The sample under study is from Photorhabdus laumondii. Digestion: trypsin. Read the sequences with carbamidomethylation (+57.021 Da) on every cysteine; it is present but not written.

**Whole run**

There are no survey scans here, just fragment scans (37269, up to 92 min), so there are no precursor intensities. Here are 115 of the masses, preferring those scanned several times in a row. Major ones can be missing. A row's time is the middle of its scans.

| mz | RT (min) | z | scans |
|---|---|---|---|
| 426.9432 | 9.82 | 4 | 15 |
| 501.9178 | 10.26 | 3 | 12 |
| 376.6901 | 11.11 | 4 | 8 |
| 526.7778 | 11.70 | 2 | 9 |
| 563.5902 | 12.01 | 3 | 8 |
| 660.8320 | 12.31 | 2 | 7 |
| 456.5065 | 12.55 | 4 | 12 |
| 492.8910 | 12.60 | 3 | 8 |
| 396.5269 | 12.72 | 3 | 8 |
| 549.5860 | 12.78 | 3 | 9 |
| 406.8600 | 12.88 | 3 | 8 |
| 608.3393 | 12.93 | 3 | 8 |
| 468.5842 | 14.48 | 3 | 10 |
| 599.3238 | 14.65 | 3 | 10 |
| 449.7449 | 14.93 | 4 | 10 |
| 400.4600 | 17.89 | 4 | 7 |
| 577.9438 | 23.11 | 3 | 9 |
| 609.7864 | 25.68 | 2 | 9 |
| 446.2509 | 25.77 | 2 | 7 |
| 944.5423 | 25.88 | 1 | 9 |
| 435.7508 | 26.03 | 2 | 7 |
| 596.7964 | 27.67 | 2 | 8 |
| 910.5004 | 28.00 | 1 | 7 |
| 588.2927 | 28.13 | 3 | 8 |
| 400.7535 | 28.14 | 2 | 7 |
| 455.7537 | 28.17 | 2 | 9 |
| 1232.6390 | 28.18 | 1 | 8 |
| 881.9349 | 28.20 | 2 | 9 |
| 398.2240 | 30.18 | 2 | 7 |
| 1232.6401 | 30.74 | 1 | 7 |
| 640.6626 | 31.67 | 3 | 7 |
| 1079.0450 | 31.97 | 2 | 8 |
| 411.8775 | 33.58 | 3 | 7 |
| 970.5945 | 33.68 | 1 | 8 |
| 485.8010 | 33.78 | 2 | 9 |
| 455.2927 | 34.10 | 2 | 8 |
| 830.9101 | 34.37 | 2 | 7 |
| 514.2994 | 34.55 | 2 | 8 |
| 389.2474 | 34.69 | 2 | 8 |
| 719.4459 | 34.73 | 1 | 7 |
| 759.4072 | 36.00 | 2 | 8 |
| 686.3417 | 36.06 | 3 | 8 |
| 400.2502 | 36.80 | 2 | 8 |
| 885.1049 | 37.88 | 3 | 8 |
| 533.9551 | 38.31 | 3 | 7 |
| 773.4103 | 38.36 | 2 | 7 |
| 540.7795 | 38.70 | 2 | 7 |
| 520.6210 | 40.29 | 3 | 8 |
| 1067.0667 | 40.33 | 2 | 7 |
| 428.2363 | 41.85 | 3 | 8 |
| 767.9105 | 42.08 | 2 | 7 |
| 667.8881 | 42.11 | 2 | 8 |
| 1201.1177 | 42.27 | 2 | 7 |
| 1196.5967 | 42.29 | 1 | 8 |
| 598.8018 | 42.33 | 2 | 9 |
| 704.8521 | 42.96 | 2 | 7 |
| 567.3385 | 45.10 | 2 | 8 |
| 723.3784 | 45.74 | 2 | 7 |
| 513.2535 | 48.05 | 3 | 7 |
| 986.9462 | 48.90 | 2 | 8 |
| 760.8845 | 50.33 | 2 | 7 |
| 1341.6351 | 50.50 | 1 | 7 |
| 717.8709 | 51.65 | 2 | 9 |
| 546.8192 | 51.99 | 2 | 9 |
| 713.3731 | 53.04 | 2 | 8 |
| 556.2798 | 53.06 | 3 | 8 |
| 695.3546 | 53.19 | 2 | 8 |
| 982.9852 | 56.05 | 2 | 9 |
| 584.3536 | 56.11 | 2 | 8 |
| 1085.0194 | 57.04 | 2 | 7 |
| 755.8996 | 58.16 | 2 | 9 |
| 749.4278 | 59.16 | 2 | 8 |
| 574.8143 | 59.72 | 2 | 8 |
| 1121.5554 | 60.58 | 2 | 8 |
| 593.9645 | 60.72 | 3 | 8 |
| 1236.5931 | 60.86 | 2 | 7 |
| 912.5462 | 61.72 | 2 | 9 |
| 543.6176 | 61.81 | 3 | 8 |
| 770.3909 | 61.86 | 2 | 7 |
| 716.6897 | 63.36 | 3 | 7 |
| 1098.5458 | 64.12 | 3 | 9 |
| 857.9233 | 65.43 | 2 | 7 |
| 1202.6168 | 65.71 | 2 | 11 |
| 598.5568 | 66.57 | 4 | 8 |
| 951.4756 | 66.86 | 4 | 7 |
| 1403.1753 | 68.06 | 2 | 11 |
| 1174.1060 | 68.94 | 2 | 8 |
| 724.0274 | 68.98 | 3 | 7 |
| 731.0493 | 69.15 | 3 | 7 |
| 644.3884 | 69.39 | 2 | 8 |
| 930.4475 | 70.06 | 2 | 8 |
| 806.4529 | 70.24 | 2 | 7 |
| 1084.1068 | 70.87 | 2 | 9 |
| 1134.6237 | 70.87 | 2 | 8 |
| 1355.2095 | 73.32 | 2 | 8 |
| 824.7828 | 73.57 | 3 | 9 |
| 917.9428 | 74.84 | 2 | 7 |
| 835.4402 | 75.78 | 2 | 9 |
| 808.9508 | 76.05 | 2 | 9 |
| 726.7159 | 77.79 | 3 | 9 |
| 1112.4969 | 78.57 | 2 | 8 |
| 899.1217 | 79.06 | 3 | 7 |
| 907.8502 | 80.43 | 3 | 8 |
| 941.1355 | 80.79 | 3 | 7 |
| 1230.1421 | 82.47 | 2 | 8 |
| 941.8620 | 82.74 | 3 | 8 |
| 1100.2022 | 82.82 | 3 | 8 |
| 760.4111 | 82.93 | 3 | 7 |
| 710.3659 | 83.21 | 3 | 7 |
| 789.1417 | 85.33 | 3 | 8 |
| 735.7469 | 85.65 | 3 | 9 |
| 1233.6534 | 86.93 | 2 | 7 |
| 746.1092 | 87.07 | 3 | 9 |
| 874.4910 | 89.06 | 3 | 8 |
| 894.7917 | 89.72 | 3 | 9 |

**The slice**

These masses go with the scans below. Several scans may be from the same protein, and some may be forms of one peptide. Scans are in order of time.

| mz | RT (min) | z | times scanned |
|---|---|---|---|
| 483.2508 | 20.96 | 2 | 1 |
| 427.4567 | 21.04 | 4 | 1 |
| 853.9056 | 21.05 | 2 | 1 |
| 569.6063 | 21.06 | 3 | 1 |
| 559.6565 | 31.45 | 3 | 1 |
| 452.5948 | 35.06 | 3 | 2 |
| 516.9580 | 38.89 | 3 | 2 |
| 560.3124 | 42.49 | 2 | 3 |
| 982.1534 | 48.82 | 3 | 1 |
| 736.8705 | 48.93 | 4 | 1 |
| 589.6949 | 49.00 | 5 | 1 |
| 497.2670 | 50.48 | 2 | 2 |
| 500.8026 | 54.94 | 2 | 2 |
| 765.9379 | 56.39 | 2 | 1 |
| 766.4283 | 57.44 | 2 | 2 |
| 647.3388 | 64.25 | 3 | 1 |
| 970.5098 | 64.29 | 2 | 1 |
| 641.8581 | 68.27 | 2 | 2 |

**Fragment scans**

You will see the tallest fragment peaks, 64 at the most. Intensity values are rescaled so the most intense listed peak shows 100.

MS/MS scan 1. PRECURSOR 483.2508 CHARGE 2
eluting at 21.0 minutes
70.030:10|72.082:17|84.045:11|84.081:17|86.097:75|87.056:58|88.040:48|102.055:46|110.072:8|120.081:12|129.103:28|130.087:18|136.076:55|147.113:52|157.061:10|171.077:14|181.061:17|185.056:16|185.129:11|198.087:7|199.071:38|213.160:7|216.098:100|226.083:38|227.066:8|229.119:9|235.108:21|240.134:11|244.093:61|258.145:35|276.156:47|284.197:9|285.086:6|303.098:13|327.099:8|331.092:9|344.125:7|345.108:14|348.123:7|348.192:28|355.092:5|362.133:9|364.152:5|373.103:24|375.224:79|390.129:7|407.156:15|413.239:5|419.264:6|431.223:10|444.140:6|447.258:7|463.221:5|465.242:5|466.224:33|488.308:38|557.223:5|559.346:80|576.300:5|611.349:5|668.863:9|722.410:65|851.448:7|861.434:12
Top candidate: NEYAIVEK
Est. probability: 0.99
Other possibilities: none
From: Cytosol non-specific dipeptidase (pepD, A0A6L9JLP9)
Peak assignments:
72.082: immonium V
84.045: immonium E-H2O
84.081: immonium K-NH3
86.097: immonium L/I
87.056: a1
102.055: immonium E
129.103: y1-H2O
130.087: y1-NH3
136.076: immonium Y
147.113: y1
185.129: int AI
213.160: int IV
216.098: a2
226.083: b2-H2O
227.066: b2-NH3
229.119: int VE
235.108: int YA
244.093: b2
258.145: y2-H2O
276.156: y2
284.197: int AIV
348.192: int YAI
364.152: int EYA
375.224: y3
390.129: b3-NH3
407.156: b3
413.239: int AIVE
447.258: int YAIV
488.308: y4
559.346: y5
722.410: y6
851.448: y7

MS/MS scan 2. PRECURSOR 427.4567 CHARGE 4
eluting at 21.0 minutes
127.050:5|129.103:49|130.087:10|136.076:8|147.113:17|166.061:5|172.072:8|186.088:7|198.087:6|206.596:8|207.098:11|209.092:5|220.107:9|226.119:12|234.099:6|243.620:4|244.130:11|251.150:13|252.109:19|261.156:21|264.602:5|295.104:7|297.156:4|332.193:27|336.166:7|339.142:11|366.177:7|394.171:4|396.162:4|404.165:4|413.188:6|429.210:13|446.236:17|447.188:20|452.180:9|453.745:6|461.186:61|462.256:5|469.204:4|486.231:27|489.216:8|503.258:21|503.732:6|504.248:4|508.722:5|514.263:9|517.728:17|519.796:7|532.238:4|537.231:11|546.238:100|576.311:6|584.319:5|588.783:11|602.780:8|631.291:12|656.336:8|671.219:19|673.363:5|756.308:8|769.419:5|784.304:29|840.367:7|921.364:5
Top candidate: GGHSGCDIHLGLGNANK
Est. probability: 0.99
Other possibilities: none
From: Cytosol non-specific dipeptidase (pepD, A0A6L9JLP9)
Peak assignments:
129.103: y1-H2O
130.087: y1-NH3
147.113: y1
172.072: int GN
186.088: int NA
234.099: b3-H2O
243.620: y5-NH3^2
244.130: y2-NH3
251.150: int IH
252.109: b3
261.156: y2
332.193: y3
339.142: b4
366.177: int DIH
396.162: b5
429.210: y4-NH3
446.236: y4
452.180: b9-H2O^2
453.745: y9-NH3^2
461.186: b9^2
462.256: y9^2
486.231: y5-NH3
503.258: y5
508.722: b10-H2O^2
517.728: b10^2
537.231: b11-H2O^2
546.238: b11^2
576.311: y11^2
602.780: b12^2
631.291: b13^2
671.219: b7
673.363: y7
756.308: a8
769.419: y8-NH3
784.304: b8
921.364: b9

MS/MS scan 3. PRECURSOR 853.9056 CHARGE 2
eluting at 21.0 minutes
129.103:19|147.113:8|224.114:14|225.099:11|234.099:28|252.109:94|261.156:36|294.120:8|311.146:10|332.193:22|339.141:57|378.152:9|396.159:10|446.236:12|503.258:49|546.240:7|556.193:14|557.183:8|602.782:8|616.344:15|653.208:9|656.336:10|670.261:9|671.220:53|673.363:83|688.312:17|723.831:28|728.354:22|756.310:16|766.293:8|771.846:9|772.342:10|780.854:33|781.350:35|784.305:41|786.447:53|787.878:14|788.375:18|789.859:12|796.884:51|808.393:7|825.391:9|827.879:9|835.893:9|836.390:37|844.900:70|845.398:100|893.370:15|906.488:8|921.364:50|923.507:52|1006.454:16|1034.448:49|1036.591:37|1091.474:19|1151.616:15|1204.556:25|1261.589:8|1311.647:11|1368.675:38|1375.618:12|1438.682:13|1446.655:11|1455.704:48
Same neutral mass as scan 2, at another charge and at about the same time. Shared peaks include that scan's b11^2, b12^2, y1, y2, y3, y4, y5 and y7.
Top candidate: GGHSGCDIHLGLGNANK
Est. probability: 0.99
Other possibilities: none
From: Cytosol non-specific dipeptidase (pepD, A0A6L9JLP9)
Peak assignments:
129.103: y1-H2O
147.113: y1
224.114: a3
225.099: int HS
234.099: b3-H2O
252.109: b3
261.156: y2
311.146: a4
332.193: y3
339.141: b4
378.152: b5-H2O
396.159: b5
446.236: y4
503.258: y5
546.240: b11^2
556.193: b6
602.782: b12^2
616.344: y6
653.208: b7-H2O
671.220: b7
673.363: y7
688.312: b14^2
723.831: b15^2
728.354: y14^2
756.310: a8
766.293: b8-H2O
771.846: b16-H2O^2
772.342: b16-NH3^2
780.854: b16^2
781.350: b16^2 iso1
784.305: b8
786.447: y8
787.878: y15-H2O^2
788.375: y15-NH3^2
796.884: y15^2
825.391: y16^2
844.900: p-H2O^2
845.398: p-NH3^2
893.370: a9
906.488: y9-NH3
921.364: b9
923.507: y9
1006.454: a10
1034.448: b10
1036.591: y10
1091.474: b11
1151.616: y11
1204.556: b12
1311.647: y12
1368.675: y13
1375.618: b14
1438.682: y14-NH3
1446.655: b15
1455.704: y14

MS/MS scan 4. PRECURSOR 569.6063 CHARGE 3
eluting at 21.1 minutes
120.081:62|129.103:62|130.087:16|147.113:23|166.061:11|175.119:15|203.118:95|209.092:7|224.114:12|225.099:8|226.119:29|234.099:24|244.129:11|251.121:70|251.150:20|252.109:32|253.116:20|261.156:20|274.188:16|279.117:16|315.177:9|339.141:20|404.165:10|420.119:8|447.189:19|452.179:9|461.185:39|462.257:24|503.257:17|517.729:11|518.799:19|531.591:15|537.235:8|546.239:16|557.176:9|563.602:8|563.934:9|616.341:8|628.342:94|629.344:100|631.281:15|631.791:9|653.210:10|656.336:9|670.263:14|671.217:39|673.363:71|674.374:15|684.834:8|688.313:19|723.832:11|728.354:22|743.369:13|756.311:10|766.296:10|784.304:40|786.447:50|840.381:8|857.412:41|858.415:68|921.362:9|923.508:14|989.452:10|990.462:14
The same neutral mass as scan 3, in a different charge state and at about the same time. Shared peaks include that scan's y1, y2, y5, y6, y7, y8, y9 and y14^2.
Top candidate: GGHSGCDIHLGLGNANK
Est. probability: 0.99
Other possibilities: none
From: Cytosol non-specific dipeptidase (pepD, A0A6L9JLP9)
Peak assignments:
129.103: y1-H2O
130.087: y1-NH3
147.113: y1
224.114: a3
225.099: int HS
234.099: b3-H2O
244.129: y2-NH3
251.150: int IH
252.109: b3
261.156: y2
339.141: b4
420.119: int SGCD
452.179: b9-H2O^2
461.185: b9^2
462.257: y9^2
503.257: y5
517.729: b10^2
518.799: y10^2
531.591: y15^3
537.235: b11-H2O^2
546.239: b11^2
563.602: p-H2O^3
563.934: p-NH3^3
616.341: y6
653.210: b7-H2O
671.217: b7
673.363: y7
674.374: y7 iso1
684.834: y13^2
688.313: b14^2
723.832: b15^2
728.354: y14^2
756.311: a8
766.296: b8-H2O
784.304: b8
786.447: y8
921.362: b9
923.508: y9

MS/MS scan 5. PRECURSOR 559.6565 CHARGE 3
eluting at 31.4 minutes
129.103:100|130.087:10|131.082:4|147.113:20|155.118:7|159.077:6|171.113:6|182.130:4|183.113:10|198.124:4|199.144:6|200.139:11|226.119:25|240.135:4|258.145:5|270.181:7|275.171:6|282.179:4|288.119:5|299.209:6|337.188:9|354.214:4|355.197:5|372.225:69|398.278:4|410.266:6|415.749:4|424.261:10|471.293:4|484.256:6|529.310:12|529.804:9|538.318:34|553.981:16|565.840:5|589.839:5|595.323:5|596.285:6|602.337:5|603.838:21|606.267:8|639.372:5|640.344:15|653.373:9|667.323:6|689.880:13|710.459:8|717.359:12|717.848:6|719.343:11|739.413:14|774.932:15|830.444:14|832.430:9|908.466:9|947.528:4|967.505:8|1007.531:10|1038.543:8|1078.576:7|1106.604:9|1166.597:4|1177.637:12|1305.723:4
Top candidate: KAVVLQAHLDMVPQK
Est. probability: 0.99
Other possibilities: none
From: Cytosol non-specific dipeptidase (pepD, A0A6L9JLP9)
Peak assignments:
129.103: y1-H2O
130.087: y1-NH3
147.113: y1
171.113: int AV
182.130: b2-H2O
183.113: b2-NH3
198.124: int PQ-CO
199.144: int VV
200.139: b2
226.119: int PQ
258.145: y2-NH3
270.181: int AVV
275.171: y2
282.179: b3-NH3
299.209: b3
354.214: y3-H2O
355.197: y3-NH3
372.225: y3
398.278: b4
415.749: b8-NH3^2
424.261: b8^2
471.293: y4
484.256: y8^2
529.310: b10-H2O^2
529.804: b10-NH3^2
538.318: b10^2
553.981: p-NH3^3
595.323: b11-NH3^2
602.337: y5
603.838: b11^2
640.344: y11^2
653.373: b12^2
689.880: y12^2
710.459: b7
717.359: y6
739.413: y13^2
774.932: y14^2
830.444: y7
967.505: y8
1038.543: y9
1166.597: y10
Looks chimeric with: SAELLDNMAR (2+, m/z 560.28): b2 159.077, b3 288.119, y5 606.267, y6 719.343, y7 832.430

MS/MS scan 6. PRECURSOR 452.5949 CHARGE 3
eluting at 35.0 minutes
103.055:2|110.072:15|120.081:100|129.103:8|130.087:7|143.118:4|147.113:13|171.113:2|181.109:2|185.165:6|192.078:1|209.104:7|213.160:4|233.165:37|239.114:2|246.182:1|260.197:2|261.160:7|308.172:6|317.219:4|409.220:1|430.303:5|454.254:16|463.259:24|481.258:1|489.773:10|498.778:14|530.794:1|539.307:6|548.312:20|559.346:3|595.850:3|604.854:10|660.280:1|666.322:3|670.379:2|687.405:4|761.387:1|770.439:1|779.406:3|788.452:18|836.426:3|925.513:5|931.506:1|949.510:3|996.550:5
Top candidate: FLVAHTQELGLK
Est. probability: 0.99
Other possibilities: none
From: Cytosol non-specific dipeptidase (pepD, A0A6L9JLP9)
Peak assignments:
110.072: immonium H
120.081: immonium F
129.103: y1-H2O
130.087: y1-NH3
143.118: int VA-CO
147.113: y1
171.113: int VA
181.109: int AH-CO
185.165: int LV-CO
209.104: int AH
213.160: int LV
233.165: a2
239.114: int HT
260.197: y2
261.160: b2
308.172: int VAH
317.219: y3
409.220: int VAHT
430.303: y4
454.254: y8-H2O^2
463.259: y8^2
489.773: y9-H2O^2
498.778: y9^2
539.307: y10-H2O^2
548.312: y10^2
559.346: y5
595.850: y11-H2O^2
604.854: y11^2
670.379: y6-NH3
687.405: y6
770.439: y7-H2O
788.452: y7
925.513: y8
996.550: y9

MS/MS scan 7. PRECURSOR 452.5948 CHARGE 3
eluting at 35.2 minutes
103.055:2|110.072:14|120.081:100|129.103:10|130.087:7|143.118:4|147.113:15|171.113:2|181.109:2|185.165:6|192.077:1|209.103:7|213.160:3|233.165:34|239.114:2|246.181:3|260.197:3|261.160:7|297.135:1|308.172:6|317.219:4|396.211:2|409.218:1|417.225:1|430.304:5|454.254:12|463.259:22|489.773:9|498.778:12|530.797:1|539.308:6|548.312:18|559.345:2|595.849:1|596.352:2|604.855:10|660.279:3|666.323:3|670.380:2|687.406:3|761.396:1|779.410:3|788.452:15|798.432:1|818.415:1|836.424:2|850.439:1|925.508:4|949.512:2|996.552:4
The same precursor as scan 6 and at about the same time. Shared peaks include scan 6's y6, y7, y8, y8^2, y9, y9^2, y10^2 and y11^2.
Top candidate: FLVAHTQELGLK
Est. probability: 0.99
Other possibilities: none
From: Cytosol non-specific dipeptidase (pepD, A0A6L9JLP9)
Peak assignments:
110.072: immonium H
120.081: immonium F
129.103: y1-H2O
130.087: y1-NH3
143.118: int VA-CO
147.113: y1
171.113: int VA
181.109: int AH-CO
185.165: int LV-CO
209.103: int AH
213.160: int LV
233.165: a2
239.114: int HT
260.197: y2
261.160: b2
308.172: int VAH
317.219: y3
409.218: int VAHT
430.304: y4
454.254: y8-H2O^2
463.259: y8^2
489.773: y9-H2O^2
498.778: y9^2
539.308: y10-H2O^2
548.312: y10^2
559.345: y5
595.849: y11-H2O^2
604.855: y11^2
670.380: y6-NH3
687.406: y6
788.452: y7
925.508: y8
996.552: y9

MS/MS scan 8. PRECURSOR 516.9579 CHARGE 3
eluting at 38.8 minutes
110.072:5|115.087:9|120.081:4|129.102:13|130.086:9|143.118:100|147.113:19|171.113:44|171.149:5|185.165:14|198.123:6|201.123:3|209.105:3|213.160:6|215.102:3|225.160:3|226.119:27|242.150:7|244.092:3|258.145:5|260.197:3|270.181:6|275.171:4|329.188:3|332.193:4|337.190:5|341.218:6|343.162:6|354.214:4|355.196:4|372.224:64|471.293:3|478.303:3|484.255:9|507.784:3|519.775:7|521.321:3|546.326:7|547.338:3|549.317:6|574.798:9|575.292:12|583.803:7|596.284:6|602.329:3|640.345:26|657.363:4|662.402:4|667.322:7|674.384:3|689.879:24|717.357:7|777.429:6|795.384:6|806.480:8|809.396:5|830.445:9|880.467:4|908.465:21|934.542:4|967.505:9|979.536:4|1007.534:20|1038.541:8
Compared with scan 5, this peptide measures about 128.10 Da lighter. The peaks in common include that scan's y5, y6, y7, y8, y8^2, y9, y11^2 and y12^2. Shifted by that mass: that scan's b3 to 171.113 (b2 here), b4 to 270.181 (b3 here).
Top candidate: AVVLQAHLDMVPQK
Est. probability: 0.99
Other possibilities: none
From: Cytosol non-specific dipeptidase (pepD, A0A6L9JLP9)
Peak assignments:
110.072: immonium H
129.102: y1-H2O
130.086: y1-NH3
143.118: a2
147.113: y1
171.113: b2
185.165: int VL-CO
198.123: int PQ-CO
209.105: int AH
213.160: int VL
226.119: int PQ
242.150: int LQ
258.145: y2-NH3
270.181: b3
275.171: y2
341.218: int VLQ
354.214: y3-H2O
355.196: y3-NH3
372.224: y3
471.293: y4
484.255: y8^2
519.775: y9^2
574.798: y10-H2O^2
575.292: y10-NH3^2
583.803: y10^2
602.329: y5
640.345: y11^2
689.879: y12^2
717.357: y6
830.445: y7
967.505: y8
1038.541: y9
Looks chimeric with: VDQLTSDIQTLNAK (3+, m/z 515.94): b2 215.102, y3 332.193, b3 343.162, y5 546.326, y6 674.384

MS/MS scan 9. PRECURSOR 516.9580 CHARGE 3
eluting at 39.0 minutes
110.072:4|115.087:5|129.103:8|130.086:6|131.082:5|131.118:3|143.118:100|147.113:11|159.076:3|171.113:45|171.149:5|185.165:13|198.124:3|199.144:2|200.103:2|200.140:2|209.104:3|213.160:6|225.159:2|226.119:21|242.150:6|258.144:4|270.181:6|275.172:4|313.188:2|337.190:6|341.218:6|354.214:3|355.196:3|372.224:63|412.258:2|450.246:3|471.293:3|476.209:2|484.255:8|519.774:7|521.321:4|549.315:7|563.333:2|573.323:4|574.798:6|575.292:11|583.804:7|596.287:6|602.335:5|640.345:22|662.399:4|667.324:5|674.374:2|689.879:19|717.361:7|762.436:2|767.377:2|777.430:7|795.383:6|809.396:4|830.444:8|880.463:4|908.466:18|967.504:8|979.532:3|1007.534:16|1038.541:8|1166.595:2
The same precursor as scan 8 and at about the same time. Recurring here: scan 8's y7, y8, y8^2, y9, y9^2, y10^2, y11^2 and y12^2.
Top candidate: AVVLQAHLDMVPQK
Est. probability: 0.99
Other possibilities: none
From: Cytosol non-specific dipeptidase (pepD, A0A6L9JLP9)
Peak assignments:
110.072: immonium H
129.103: y1-H2O
130.086: y1-NH3
143.118: a2
147.113: y1
171.113: b2
171.149: int VV-CO
185.165: int VL-CO
198.124: int PQ-CO
199.144: int VV
200.103: int QA
209.104: int AH
213.160: int VL
226.119: int PQ
242.150: int LQ
258.144: y2-NH3
270.181: b3
275.172: y2
313.188: int LQA
341.218: int VLQ
354.214: y3-H2O
355.196: y3-NH3
372.224: y3
412.258: int VLQA
450.246: int LQAH
471.293: y4
484.255: y8^2
519.774: y9^2
574.798: y10-H2O^2
575.292: y10-NH3^2
583.804: y10^2
602.335: y5
640.345: y11^2
689.879: y12^2
717.361: y6
830.444: y7
967.504: y8
1038.541: y9
1166.595: y10

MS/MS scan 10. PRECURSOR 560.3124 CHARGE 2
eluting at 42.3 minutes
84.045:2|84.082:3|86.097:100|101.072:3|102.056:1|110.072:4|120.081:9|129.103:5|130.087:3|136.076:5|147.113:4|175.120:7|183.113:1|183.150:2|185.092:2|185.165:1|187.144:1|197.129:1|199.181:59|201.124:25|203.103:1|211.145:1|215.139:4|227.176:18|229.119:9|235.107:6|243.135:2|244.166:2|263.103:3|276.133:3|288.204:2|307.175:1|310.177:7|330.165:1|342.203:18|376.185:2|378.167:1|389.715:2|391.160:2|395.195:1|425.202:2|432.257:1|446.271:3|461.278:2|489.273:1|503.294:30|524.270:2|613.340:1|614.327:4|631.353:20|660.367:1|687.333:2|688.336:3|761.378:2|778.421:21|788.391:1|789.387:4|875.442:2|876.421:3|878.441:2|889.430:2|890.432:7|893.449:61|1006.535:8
Top candidate: LLDFQGGTLR
Est. probability: 0.99
Other possibilities: none
From: Cytosol non-specific dipeptidase (pepD, A0A6L9JLP9)
Peak assignments:
84.045: immonium Q-NH3
86.097: immonium L/I
101.072: immonium Q
120.081: immonium F
175.120: y1
187.144: int TL-CO
197.129: int TL-H2O
199.181: a2
201.124: int LD-CO
215.139: int TL
227.176: b2
229.119: int LD
235.107: int DF-CO
263.103: int DF
276.133: int FQ
288.204: y2
307.175: y6-H2O^2
342.203: b3
376.185: int LDF
389.715: y7^2
391.160: int DFQ
446.271: y4
461.278: a4
489.273: b4
503.294: y5
613.340: y6-H2O
614.327: y6-NH3
631.353: y6
778.421: y7
875.442: y8-H2O
876.421: y8-NH3
893.449: y8
1006.535: y9

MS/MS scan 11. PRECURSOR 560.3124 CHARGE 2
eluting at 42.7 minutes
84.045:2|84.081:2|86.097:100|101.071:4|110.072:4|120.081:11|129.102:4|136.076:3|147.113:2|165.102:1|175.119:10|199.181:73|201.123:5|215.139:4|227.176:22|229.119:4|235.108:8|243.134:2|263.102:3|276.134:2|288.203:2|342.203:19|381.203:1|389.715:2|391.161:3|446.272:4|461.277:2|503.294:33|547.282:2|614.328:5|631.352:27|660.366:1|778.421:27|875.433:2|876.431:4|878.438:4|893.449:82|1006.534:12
The same precursor as scan 10 and at about the same time. Recurring here: scan 10's y2, y4, y5, y6, y7, y7^2, y8 and y9.
Top candidate: LLDFQGGTLR
Est. probability: 0.99
Other possibilities: none
From: Cytosol non-specific dipeptidase (pepD, A0A6L9JLP9)
Peak assignments:
84.045: immonium Q-NH3
86.097: immonium L/I
101.071: immonium Q
120.081: immonium F
175.119: y1
199.181: a2
201.123: int LD-CO
215.139: int TL
227.176: b2
229.119: int LD
235.108: int DF-CO
263.102: int DF
276.134: int FQ
288.203: y2
342.203: b3
381.203: y7-NH3^2
389.715: y7^2
391.161: int DFQ
446.272: y4
503.294: y5
614.328: y6-NH3
631.352: y6
778.421: y7
875.433: y8-H2O
893.449: y8
1006.534: y9

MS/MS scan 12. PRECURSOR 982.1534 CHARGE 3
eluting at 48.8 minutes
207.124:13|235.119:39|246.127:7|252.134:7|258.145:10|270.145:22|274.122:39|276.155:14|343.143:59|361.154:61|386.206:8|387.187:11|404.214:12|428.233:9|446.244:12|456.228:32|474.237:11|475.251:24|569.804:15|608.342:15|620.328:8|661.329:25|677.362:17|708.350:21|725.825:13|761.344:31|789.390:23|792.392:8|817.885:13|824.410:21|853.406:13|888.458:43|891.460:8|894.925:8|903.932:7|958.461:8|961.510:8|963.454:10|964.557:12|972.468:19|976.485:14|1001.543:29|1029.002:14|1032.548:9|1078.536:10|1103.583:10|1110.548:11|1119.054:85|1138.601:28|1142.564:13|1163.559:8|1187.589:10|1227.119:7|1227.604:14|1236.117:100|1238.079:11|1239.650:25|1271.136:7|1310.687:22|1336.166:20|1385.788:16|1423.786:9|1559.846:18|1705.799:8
Top candidate: ICSIPHPSYHEEALATHIVQWAQEK
Est. probability: 0.99
Other possibilities: none
From: Cytosol non-specific dipeptidase (pepD, A0A6L9JLP9)
Peak assignments:
207.124: int PH-CO
235.119: int PH
246.127: a2
258.145: y2-H2O
274.122: b2
276.155: y2
343.143: b3-H2O
361.154: b3
386.206: y3-H2O
387.187: y3-NH3
404.214: y3
446.244: a4
456.228: b4-H2O
474.237: b4
475.251: y4
569.804: y9^2
620.328: y10^2
661.329: y5
708.350: b6
725.825: b12^2
761.344: b13^2
789.390: y6
817.885: b14^2
853.406: b15^2
888.458: y7
894.925: b16-H2O^2
903.932: b16^2
963.454: b17-H2O^2
976.485: p-NH3^3
1001.543: y8
1029.002: b18^2
1078.536: b19^2
1110.548: y19-NH3^2
1119.054: y19^2
1138.601: y9
1142.564: b20^2
1187.589: y20^2
1227.604: y21-NH3^2
1236.117: y21^2
1239.650: y10
1310.687: y11
1336.166: y23^2
1705.799: b15

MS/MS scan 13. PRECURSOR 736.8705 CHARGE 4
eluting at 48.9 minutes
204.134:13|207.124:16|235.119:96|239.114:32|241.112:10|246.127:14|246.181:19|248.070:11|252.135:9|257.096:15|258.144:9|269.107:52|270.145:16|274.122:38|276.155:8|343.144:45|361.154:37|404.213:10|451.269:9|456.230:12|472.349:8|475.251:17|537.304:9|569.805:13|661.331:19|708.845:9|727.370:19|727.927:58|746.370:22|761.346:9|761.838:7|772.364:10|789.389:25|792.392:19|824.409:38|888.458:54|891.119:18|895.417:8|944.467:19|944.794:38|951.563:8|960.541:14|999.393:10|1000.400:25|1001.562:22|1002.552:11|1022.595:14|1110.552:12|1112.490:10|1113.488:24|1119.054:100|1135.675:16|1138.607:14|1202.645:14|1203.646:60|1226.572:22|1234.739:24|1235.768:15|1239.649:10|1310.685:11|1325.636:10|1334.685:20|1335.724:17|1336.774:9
The same neutral mass as scan 12, at another charge and at about the same time. Recurring here: that scan's y5, y6, y7, y9, y9^2, y10, y11 and y19^2.
Top candidate: ICSIPHPSYHEEALATHIVQWAQEK
Est. probability: 0.90
Other possibilities: none
From: Cytosol non-specific dipeptidase (pepD, A0A6L9JLP9)
Peak assignments:
207.124: int PH-CO
235.119: int PH
246.127: a2
248.070: int CS
258.144: y2-H2O
274.122: b2
276.155: y2
343.144: b3-H2O
361.154: b3
404.213: y3
456.230: b4-H2O
475.251: y4
569.805: y9^2
661.331: y5
746.370: y19^3
761.346: b13^2
761.838: b13^2 iso1
772.364: y6-NH3
789.389: y6
824.409: y21^3
888.458: y7
891.119: y23^3
944.467: y24^3
944.794: y24^3 iso1
1119.054: y19^2
1138.607: y9
1239.649: y10
1310.685: y11
Looks chimeric with: HTVIALTSIYGIGK (2+, m/z 736.93): y2 204.134, b2 239.114, b4 451.269, y5 537.304, y9 951.563, y10 1022.595, y11 1135.675, y12 1234.739

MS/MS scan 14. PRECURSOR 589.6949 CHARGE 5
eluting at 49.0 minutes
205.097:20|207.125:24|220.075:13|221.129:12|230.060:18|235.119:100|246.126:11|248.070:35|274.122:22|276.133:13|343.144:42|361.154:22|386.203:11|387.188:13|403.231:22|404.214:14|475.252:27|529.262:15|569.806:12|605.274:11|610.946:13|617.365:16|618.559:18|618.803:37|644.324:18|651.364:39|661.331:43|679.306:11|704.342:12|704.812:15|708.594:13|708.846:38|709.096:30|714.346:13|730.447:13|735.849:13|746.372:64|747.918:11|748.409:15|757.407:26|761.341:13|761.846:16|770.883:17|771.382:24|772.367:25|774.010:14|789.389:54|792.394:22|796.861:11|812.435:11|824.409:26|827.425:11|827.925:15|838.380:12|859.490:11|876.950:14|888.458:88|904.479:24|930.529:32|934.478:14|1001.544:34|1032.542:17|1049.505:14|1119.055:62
Same neutral mass as scan 12, in a different charge state and at about the same time. The peaks in common include that scan's y3, y4, y5, y6, y7, y8, y9^2 and y19^2.
Top candidate: ICSIPHPSYHEEALATHIVQWAQEK
Est. probability: 0.99
Other possibilities: none
From: Cytosol non-specific dipeptidase (pepD, A0A6L9JLP9)
Peak assignments:
207.125: int PH-CO
220.075: int CS-CO
230.060: int CS-H2O
235.119: int PH
246.126: a2
248.070: int CS
274.122: b2
343.144: b3-H2O
361.154: b3
386.203: y3-H2O
387.188: y3-NH3
404.214: y3
475.252: y4
569.806: y9^2
661.331: y5
746.372: y19^3
761.341: b13^2
761.846: b13^2 iso1
771.382: y6-H2O
772.367: y6-NH3
789.389: y6
812.435: y14^2
824.409: y21^3
876.950: y15^2
888.458: y7
1001.544: y8
1119.055: y19^2

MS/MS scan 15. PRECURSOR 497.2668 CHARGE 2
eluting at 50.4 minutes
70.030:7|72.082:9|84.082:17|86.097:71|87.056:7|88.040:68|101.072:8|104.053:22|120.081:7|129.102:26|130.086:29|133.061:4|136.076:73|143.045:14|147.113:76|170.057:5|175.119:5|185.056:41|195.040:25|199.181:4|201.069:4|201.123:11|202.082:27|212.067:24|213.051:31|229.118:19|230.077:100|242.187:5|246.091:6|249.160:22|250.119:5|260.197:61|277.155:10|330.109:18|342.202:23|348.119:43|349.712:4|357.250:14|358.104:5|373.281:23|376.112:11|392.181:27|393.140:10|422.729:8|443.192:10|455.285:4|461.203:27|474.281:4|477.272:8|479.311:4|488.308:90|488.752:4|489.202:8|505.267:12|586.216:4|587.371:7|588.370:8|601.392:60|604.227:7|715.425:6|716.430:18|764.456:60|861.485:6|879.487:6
Top candidate: DNYLDILK
Est. probability: 0.99
Other possibilities: none
From: Cytosol non-specific dipeptidase (pepD, A0A6L9JLP9)
Peak assignments:
84.082: immonium K-NH3
86.097: immonium L/I
87.056: immonium N
88.040: a1
129.102: y1-H2O
130.086: y1-NH3
136.076: immonium Y
147.113: y1
201.123: int LD-CO
202.082: a2
212.067: b2-H2O
213.051: b2-NH3
229.118: int LD
230.077: b2
242.187: y2-H2O
249.160: int YL-CO
260.197: y2
277.155: int YL
342.202: int LDI
373.281: y3
376.112: b3-NH3
392.181: int YLD
393.140: b3
455.285: int LDIL
488.308: y4
488.752: p-NH3^2
489.202: b4-NH3
505.267: int YLDI
601.392: y5
604.227: b5-NH3
764.456: y6

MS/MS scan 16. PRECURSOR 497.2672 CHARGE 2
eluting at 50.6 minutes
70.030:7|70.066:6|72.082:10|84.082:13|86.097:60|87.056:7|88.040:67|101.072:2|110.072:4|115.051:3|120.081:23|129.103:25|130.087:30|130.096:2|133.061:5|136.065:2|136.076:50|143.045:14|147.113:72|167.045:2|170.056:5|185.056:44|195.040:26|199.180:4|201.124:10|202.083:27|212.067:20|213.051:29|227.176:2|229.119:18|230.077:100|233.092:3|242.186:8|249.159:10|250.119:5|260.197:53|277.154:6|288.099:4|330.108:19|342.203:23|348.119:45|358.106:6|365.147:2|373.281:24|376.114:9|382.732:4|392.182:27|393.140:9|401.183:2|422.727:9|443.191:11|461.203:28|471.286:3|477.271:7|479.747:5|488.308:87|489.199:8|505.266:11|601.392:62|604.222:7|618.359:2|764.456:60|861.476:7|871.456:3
Same precursor as scan 15 and at about the same time. Recurring here: that scan's b2, b3, y1, y2, y3, y4, y5 and y6.
Top candidate: DNYLDILK
Est. probability: 0.99
Other possibilities: none
From: Cytosol non-specific dipeptidase (pepD, A0A6L9JLP9)
Peak assignments:
84.082: immonium K-NH3
86.097: immonium L/I
87.056: immonium N
88.040: a1
129.103: y1-H2O
130.087: y1-NH3
136.076: immonium Y
147.113: y1
199.180: int IL-CO
201.124: int LD-CO
202.083: a2
212.067: b2-H2O
213.051: b2-NH3
227.176: int IL
229.119: int LD
230.077: b2
242.186: y2-H2O
249.159: int YL-CO
260.197: y2
277.154: int YL
342.203: int LDI
365.147: a3
373.281: y3
376.114: b3-NH3
382.732: y6^2
392.182: int YLD
393.140: b3
471.286: y4-NH3
488.308: y4
489.199: b4-NH3
505.266: int YLDI
601.392: y5
604.222: b5-NH3
764.456: y6
861.476: y7-NH3

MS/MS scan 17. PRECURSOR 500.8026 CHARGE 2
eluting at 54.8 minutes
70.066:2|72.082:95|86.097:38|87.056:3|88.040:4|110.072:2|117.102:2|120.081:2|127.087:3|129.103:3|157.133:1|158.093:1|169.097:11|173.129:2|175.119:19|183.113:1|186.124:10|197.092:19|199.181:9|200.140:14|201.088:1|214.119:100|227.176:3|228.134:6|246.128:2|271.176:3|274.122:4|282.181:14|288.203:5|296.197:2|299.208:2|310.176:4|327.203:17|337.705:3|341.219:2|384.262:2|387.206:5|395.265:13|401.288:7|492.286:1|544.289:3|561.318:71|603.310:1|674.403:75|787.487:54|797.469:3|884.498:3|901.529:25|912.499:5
Top candidate: VNIICLIR
Est. probability: 0.99
Other possibilities: none
From: Cytosol non-specific dipeptidase (pepD, A0A6L9JLP9)
Peak assignments:
72.082: immonium V
86.097: immonium L/I
87.056: immonium N
158.093: y1-NH3
175.119: y1
186.124: a2
197.092: b2-NH3
199.181: int II-CO
200.140: int NI-CO
214.119: b2
227.176: int II
228.134: int NI
246.128: int IC-CO
271.176: y2-NH3
274.122: int IC
288.203: y2
299.208: a3
310.176: b3-NH3
327.203: b3
337.705: y5^2
341.219: int NII
384.262: y3-NH3
387.206: int IIC
401.288: y3
492.286: p-NH3^2
544.289: y4-NH3
561.318: y4
674.403: y5
787.487: y6
884.498: y7-NH3
901.529: y7

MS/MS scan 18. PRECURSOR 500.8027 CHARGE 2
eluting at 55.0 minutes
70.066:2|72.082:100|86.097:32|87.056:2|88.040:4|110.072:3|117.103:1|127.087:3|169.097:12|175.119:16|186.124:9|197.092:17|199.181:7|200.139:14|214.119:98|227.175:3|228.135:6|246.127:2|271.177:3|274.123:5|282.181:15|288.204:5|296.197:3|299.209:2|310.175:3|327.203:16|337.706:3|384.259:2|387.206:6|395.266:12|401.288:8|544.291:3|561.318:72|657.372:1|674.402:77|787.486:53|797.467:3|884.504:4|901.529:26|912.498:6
The same precursor as scan 17 and at about the same time. The peaks in common include scan 17's y1, y2, y3, y4, y5, y5^2, y6 and y7.
Top candidate: VNIICLIR
Est. probability: 0.99
Other possibilities: none
From: Cytosol non-specific dipeptidase (pepD, A0A6L9JLP9)
Peak assignments:
72.082: immonium V
86.097: immonium L/I
87.056: immonium N
175.119: y1
186.124: a2
197.092: b2-NH3
199.181: int II-CO
200.139: int NI-CO
214.119: b2
227.175: int II
228.135: int NI
246.127: int IC-CO
271.177: y2-NH3
274.123: int IC
288.204: y2
299.209: a3
310.175: b3-NH3
327.203: b3
337.706: y5^2
384.259: y3-NH3
387.206: int IIC
401.288: y3
544.291: y4-NH3
561.318: y4
657.372: y5-NH3
674.402: y5
787.486: y6
884.504: y7-NH3
901.529: y7

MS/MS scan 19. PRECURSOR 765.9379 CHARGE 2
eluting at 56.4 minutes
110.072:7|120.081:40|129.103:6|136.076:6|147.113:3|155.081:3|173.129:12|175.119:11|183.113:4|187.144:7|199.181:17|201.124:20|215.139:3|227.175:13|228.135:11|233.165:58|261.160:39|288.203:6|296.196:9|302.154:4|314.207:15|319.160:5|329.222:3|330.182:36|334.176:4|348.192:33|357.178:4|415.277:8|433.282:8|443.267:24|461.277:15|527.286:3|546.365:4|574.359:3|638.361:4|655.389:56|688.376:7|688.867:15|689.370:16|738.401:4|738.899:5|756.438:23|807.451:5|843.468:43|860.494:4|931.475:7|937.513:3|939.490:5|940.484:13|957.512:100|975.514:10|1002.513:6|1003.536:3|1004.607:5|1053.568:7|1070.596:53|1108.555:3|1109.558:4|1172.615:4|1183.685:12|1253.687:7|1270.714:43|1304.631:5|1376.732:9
Top candidate: FISLLNSTPNGVIR
Est. probability: 0.99
Other possibilities: none
From: Cytosol non-specific dipeptidase (pepD, A0A6L9JLP9)
Peak assignments:
120.081: immonium F
173.129: int IS-CO
175.119: y1
183.113: int IS-H2O
199.181: int LL-CO
201.124: int IS
227.175: int LL
228.135: int LN
233.165: a2
261.160: b2
288.203: y2
296.196: int ISL-H2O
314.207: int ISL
330.182: b3-H2O
348.192: b3
433.282: a4
443.267: b4-H2O
461.277: b4
527.286: y10-NH3^2
546.365: a5
574.359: b5
638.361: y6-NH3
655.389: y6
756.438: y7
843.468: y8
940.484: y9-NH3
957.512: y9
1053.568: y10-NH3
1070.596: y10
1183.685: y11
1253.687: y12-NH3
1270.714: y12

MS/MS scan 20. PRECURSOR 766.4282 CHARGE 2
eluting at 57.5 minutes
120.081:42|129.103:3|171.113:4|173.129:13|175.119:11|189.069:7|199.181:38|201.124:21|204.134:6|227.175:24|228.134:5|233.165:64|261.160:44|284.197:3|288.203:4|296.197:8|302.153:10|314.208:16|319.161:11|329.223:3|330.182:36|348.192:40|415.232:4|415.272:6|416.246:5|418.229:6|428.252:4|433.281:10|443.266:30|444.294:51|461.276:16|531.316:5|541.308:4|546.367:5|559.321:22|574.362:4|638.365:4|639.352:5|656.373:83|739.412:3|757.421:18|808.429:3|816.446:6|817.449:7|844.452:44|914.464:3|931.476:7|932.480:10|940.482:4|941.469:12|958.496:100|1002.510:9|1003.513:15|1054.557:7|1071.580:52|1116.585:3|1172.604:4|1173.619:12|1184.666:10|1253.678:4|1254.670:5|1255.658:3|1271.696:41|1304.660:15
Compared with scan 19, the neutral mass is about 0.98 Da heavier. The peaks in common include scan 19's b2, b3, b4, b5, y1 and y2. Shifted by that mass: that scan's y6 to 656.373, y7 to 757.421, y8 to 844.452, y9 to 958.496, y10 to 1071.580.
Top candidate: FISLLNSTPN[Deamidated]GVIR
Est. probability: 0.98
Other possibilities: none
From: Cytosol non-specific dipeptidase (pepD, A0A6L9JLP9)
Peak assignments:
120.081: immonium F
173.129: int IS-CO
175.119: y1
199.181: int LL-CO
201.124: int IS
227.175: int LL
228.134: int LN
233.165: a2
261.160: b2
288.203: y2
296.197: int ISL-H2O
314.208: int ISL
330.182: b3-H2O
348.192: b3
428.252: int SLLN
433.281: a4
443.266: b4-H2O
444.294: y4
461.276: b4
546.367: a5
559.321: y5
574.362: b5
639.352: y6-NH3
656.373: y6
739.412: y7-H2O
757.421: y7
844.452: y8
940.482: y9-H2O
941.469: y9-NH3
958.496: y9
1054.557: y10-NH3
1071.580: y10
1184.666: y11
1253.678: y12-H2O
1254.670: y12-NH3
1255.658: y12-NH3 iso1
1271.696: y12

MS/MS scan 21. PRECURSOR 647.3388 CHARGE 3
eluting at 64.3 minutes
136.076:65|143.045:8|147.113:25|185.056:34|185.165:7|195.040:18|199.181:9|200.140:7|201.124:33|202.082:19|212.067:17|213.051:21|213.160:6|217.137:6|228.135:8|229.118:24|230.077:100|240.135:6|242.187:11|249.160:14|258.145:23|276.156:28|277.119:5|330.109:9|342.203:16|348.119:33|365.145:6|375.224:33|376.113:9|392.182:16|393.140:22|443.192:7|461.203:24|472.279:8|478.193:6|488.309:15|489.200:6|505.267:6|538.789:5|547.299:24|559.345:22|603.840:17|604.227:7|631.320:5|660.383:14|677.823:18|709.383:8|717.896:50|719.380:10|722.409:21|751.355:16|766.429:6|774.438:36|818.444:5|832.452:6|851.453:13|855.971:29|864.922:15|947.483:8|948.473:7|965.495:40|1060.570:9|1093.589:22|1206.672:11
Against scan 16, this peptide measures about 946.47 Da heavier. Recurring here: scan 16's b2, b3 and y1. Shifted by that mass, divided by the ion's charge: that scan's y2 to 1206.672 (y10 here), y6^2 to 855.971 (y14^2 here).
Top candidate: DNYLDILKNEYAIVEK
Est. probability: 0.99
Other possibilities: none
From: Cytosol non-specific dipeptidase (pepD, A0A6L9JLP9)
Peak assignments:
136.076: immonium Y
147.113: y1
185.165: int IV-CO
201.124: int LD-CO
202.082: a2
212.067: b2-H2O
213.051: b2-NH3
213.160: int IV
229.118: int LD
230.077: b2
242.187: int LK
258.145: y2-H2O
276.156: y2
342.203: int LDI
365.145: a3
375.224: y3
376.113: b3-NH3
392.182: int YLD
393.140: b3
478.193: int NEYA
488.309: y4
489.200: b4-NH3
505.267: int YLDI
538.789: y9-NH3^2
547.299: y9^2
559.345: y5
603.840: y10^2
604.227: b5-NH3
660.383: y11^2
709.383: y12-NH3^2
717.896: y12^2
722.409: y6
774.438: y13^2
851.453: y7
855.971: y14^2
947.483: y8-H2O
948.473: y8-NH3
965.495: y8
1093.589: y9
1206.672: y10

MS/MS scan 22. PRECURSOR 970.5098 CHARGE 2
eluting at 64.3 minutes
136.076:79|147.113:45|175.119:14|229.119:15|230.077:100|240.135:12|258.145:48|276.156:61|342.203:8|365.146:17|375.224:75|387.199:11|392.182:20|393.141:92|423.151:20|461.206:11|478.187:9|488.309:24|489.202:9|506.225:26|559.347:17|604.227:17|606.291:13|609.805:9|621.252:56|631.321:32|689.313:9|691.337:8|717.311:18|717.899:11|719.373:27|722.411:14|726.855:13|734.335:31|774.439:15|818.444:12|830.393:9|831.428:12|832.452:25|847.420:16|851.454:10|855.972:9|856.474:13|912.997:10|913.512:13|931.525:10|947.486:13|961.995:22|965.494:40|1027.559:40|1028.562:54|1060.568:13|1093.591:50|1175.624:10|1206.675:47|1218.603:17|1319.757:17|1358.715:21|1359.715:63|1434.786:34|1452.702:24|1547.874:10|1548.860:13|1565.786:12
The same neutral mass as scan 21, in a different charge state and at about the same time. Recurring here: that scan's y6, y7, y8, y9, y10, y12^2, y13^2 and y14^2.
Top candidate: DNYLDILKNEYAIVEK
Est. probability: 0.99
Other possibilities: none
From: Cytosol non-specific dipeptidase (pepD, A0A6L9JLP9)
Peak assignments:
136.076: immonium Y
147.113: y1
229.119: int LD
230.077: b2
258.145: y2-H2O
276.156: y2
342.203: int LDI
365.146: a3
375.224: y3
392.182: int YLD
393.141: b3
478.187: int NEYA
488.309: y4
489.202: b4-NH3
506.225: b4
559.347: y5
604.227: b5-NH3
609.805: b10^2
621.252: b5
691.337: b11^2
717.311: b6-NH3
717.899: y12^2
722.411: y6
726.855: b12^2
734.335: b6
774.439: y13^2
830.393: b7-NH3
847.420: b7
851.454: y7
855.972: y14^2
856.474: y14^2 iso1
912.997: y15^2
913.512: y15^2 iso1
947.486: y8-H2O
961.995: p-NH3^2
965.494: y8
1093.591: y9
1206.675: y10
1218.603: b10
1319.757: y11
1434.786: y12
1452.702: b12
1547.874: y13
1548.860: y13 iso1
1565.786: b13

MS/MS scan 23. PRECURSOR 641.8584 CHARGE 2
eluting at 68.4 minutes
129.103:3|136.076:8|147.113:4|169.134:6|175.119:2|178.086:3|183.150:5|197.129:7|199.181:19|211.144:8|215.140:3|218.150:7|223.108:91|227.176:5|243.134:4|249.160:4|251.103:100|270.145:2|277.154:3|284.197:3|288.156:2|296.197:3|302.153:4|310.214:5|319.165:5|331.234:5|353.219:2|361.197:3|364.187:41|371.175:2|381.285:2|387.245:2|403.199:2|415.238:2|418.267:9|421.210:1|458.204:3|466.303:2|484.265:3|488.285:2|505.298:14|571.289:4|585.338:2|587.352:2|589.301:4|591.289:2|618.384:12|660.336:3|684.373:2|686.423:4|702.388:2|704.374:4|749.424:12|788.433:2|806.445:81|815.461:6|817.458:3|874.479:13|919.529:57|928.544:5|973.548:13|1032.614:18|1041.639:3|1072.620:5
Top candidate: SYIIGMLSSLAK
Est. probability: 0.99
Other possibilities: none
From: Cytosol non-specific dipeptidase (pepD, A0A6L9JLP9)
Peak assignments:
129.103: y1-H2O
136.076: immonium Y
147.113: y1
199.181: int II-CO
218.150: y2
223.108: a2
227.176: int II
249.160: int YI-CO
251.103: b2
270.145: int LSS-H2O
277.154: int YI
284.197: int IIG
288.156: int LSS
302.153: int IGM
331.234: y3
364.187: b3
415.238: int IIGM
418.267: y4
505.298: y5
618.384: y6
749.424: y7
788.433: y8-H2O
806.445: y8
919.529: y9
1032.614: y10
Looks chimeric with: LPVVGLITEWR (2+, m/z 641.88): y1 175.119, b2 211.144, b3 310.214, y2 361.197, b5 466.303, y4 591.289, y5 704.374, y6 817.458, y7 874.479, y8 973.548, y9 1072.620

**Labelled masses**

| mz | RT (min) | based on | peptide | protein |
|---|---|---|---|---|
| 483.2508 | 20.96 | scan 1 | NEYAIVEK | pepD |
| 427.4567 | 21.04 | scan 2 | GGHSGCDIHLGLGNANK | pepD |
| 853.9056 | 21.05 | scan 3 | GGHSGCDIHLGLGNANK | pepD |
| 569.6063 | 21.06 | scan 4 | GGHSGCDIHLGLGNANK | pepD |
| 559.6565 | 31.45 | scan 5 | KAVVLQAHLDMVPQK | pepD |
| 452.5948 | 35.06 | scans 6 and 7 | FLVAHTQELGLK | pepD |
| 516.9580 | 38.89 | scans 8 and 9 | AVVLQAHLDMVPQK | pepD |
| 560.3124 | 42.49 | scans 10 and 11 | LLDFQGGTLR | pepD |
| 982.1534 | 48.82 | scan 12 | ICSIPHPSYHEEALATHIVQWAQEK | pepD |
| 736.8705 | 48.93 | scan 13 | ICSIPHPSYHEEALATHIVQWAQEK | pepD |
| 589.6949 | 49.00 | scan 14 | ICSIPHPSYHEEALATHIVQWAQEK | pepD |
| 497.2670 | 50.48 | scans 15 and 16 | DNYLDILK | pepD |
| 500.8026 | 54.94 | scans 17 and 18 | VNIICLIR | pepD |
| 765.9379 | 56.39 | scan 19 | FISLLNSTPNGVIR | pepD |
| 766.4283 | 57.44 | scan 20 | FISLLNSTPN[Deamidated]GVIR | pepD |
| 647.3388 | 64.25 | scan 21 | DNYLDILKNEYAIVEK | pepD |
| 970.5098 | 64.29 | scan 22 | DNYLDILKNEYAIVEK | pepD |
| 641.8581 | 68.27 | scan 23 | SYIIGMLSSLAK | pepD |

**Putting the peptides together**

- Scans 1, 2, 3, 4, 5, 6, 7, 8, 9, 10, 11, 12, 13, 14, 15, 16, 17, 18, 19, 20, 21, 22 and 23: 12 peptides of Cytosol non-specific dipeptidase (pepD, A0A6L9JLP9). These scans cover residues 19-43, 69-83, 213-229, 234-255, 281-296, 320-333, 358-365 and 373-384 of its 486 residues.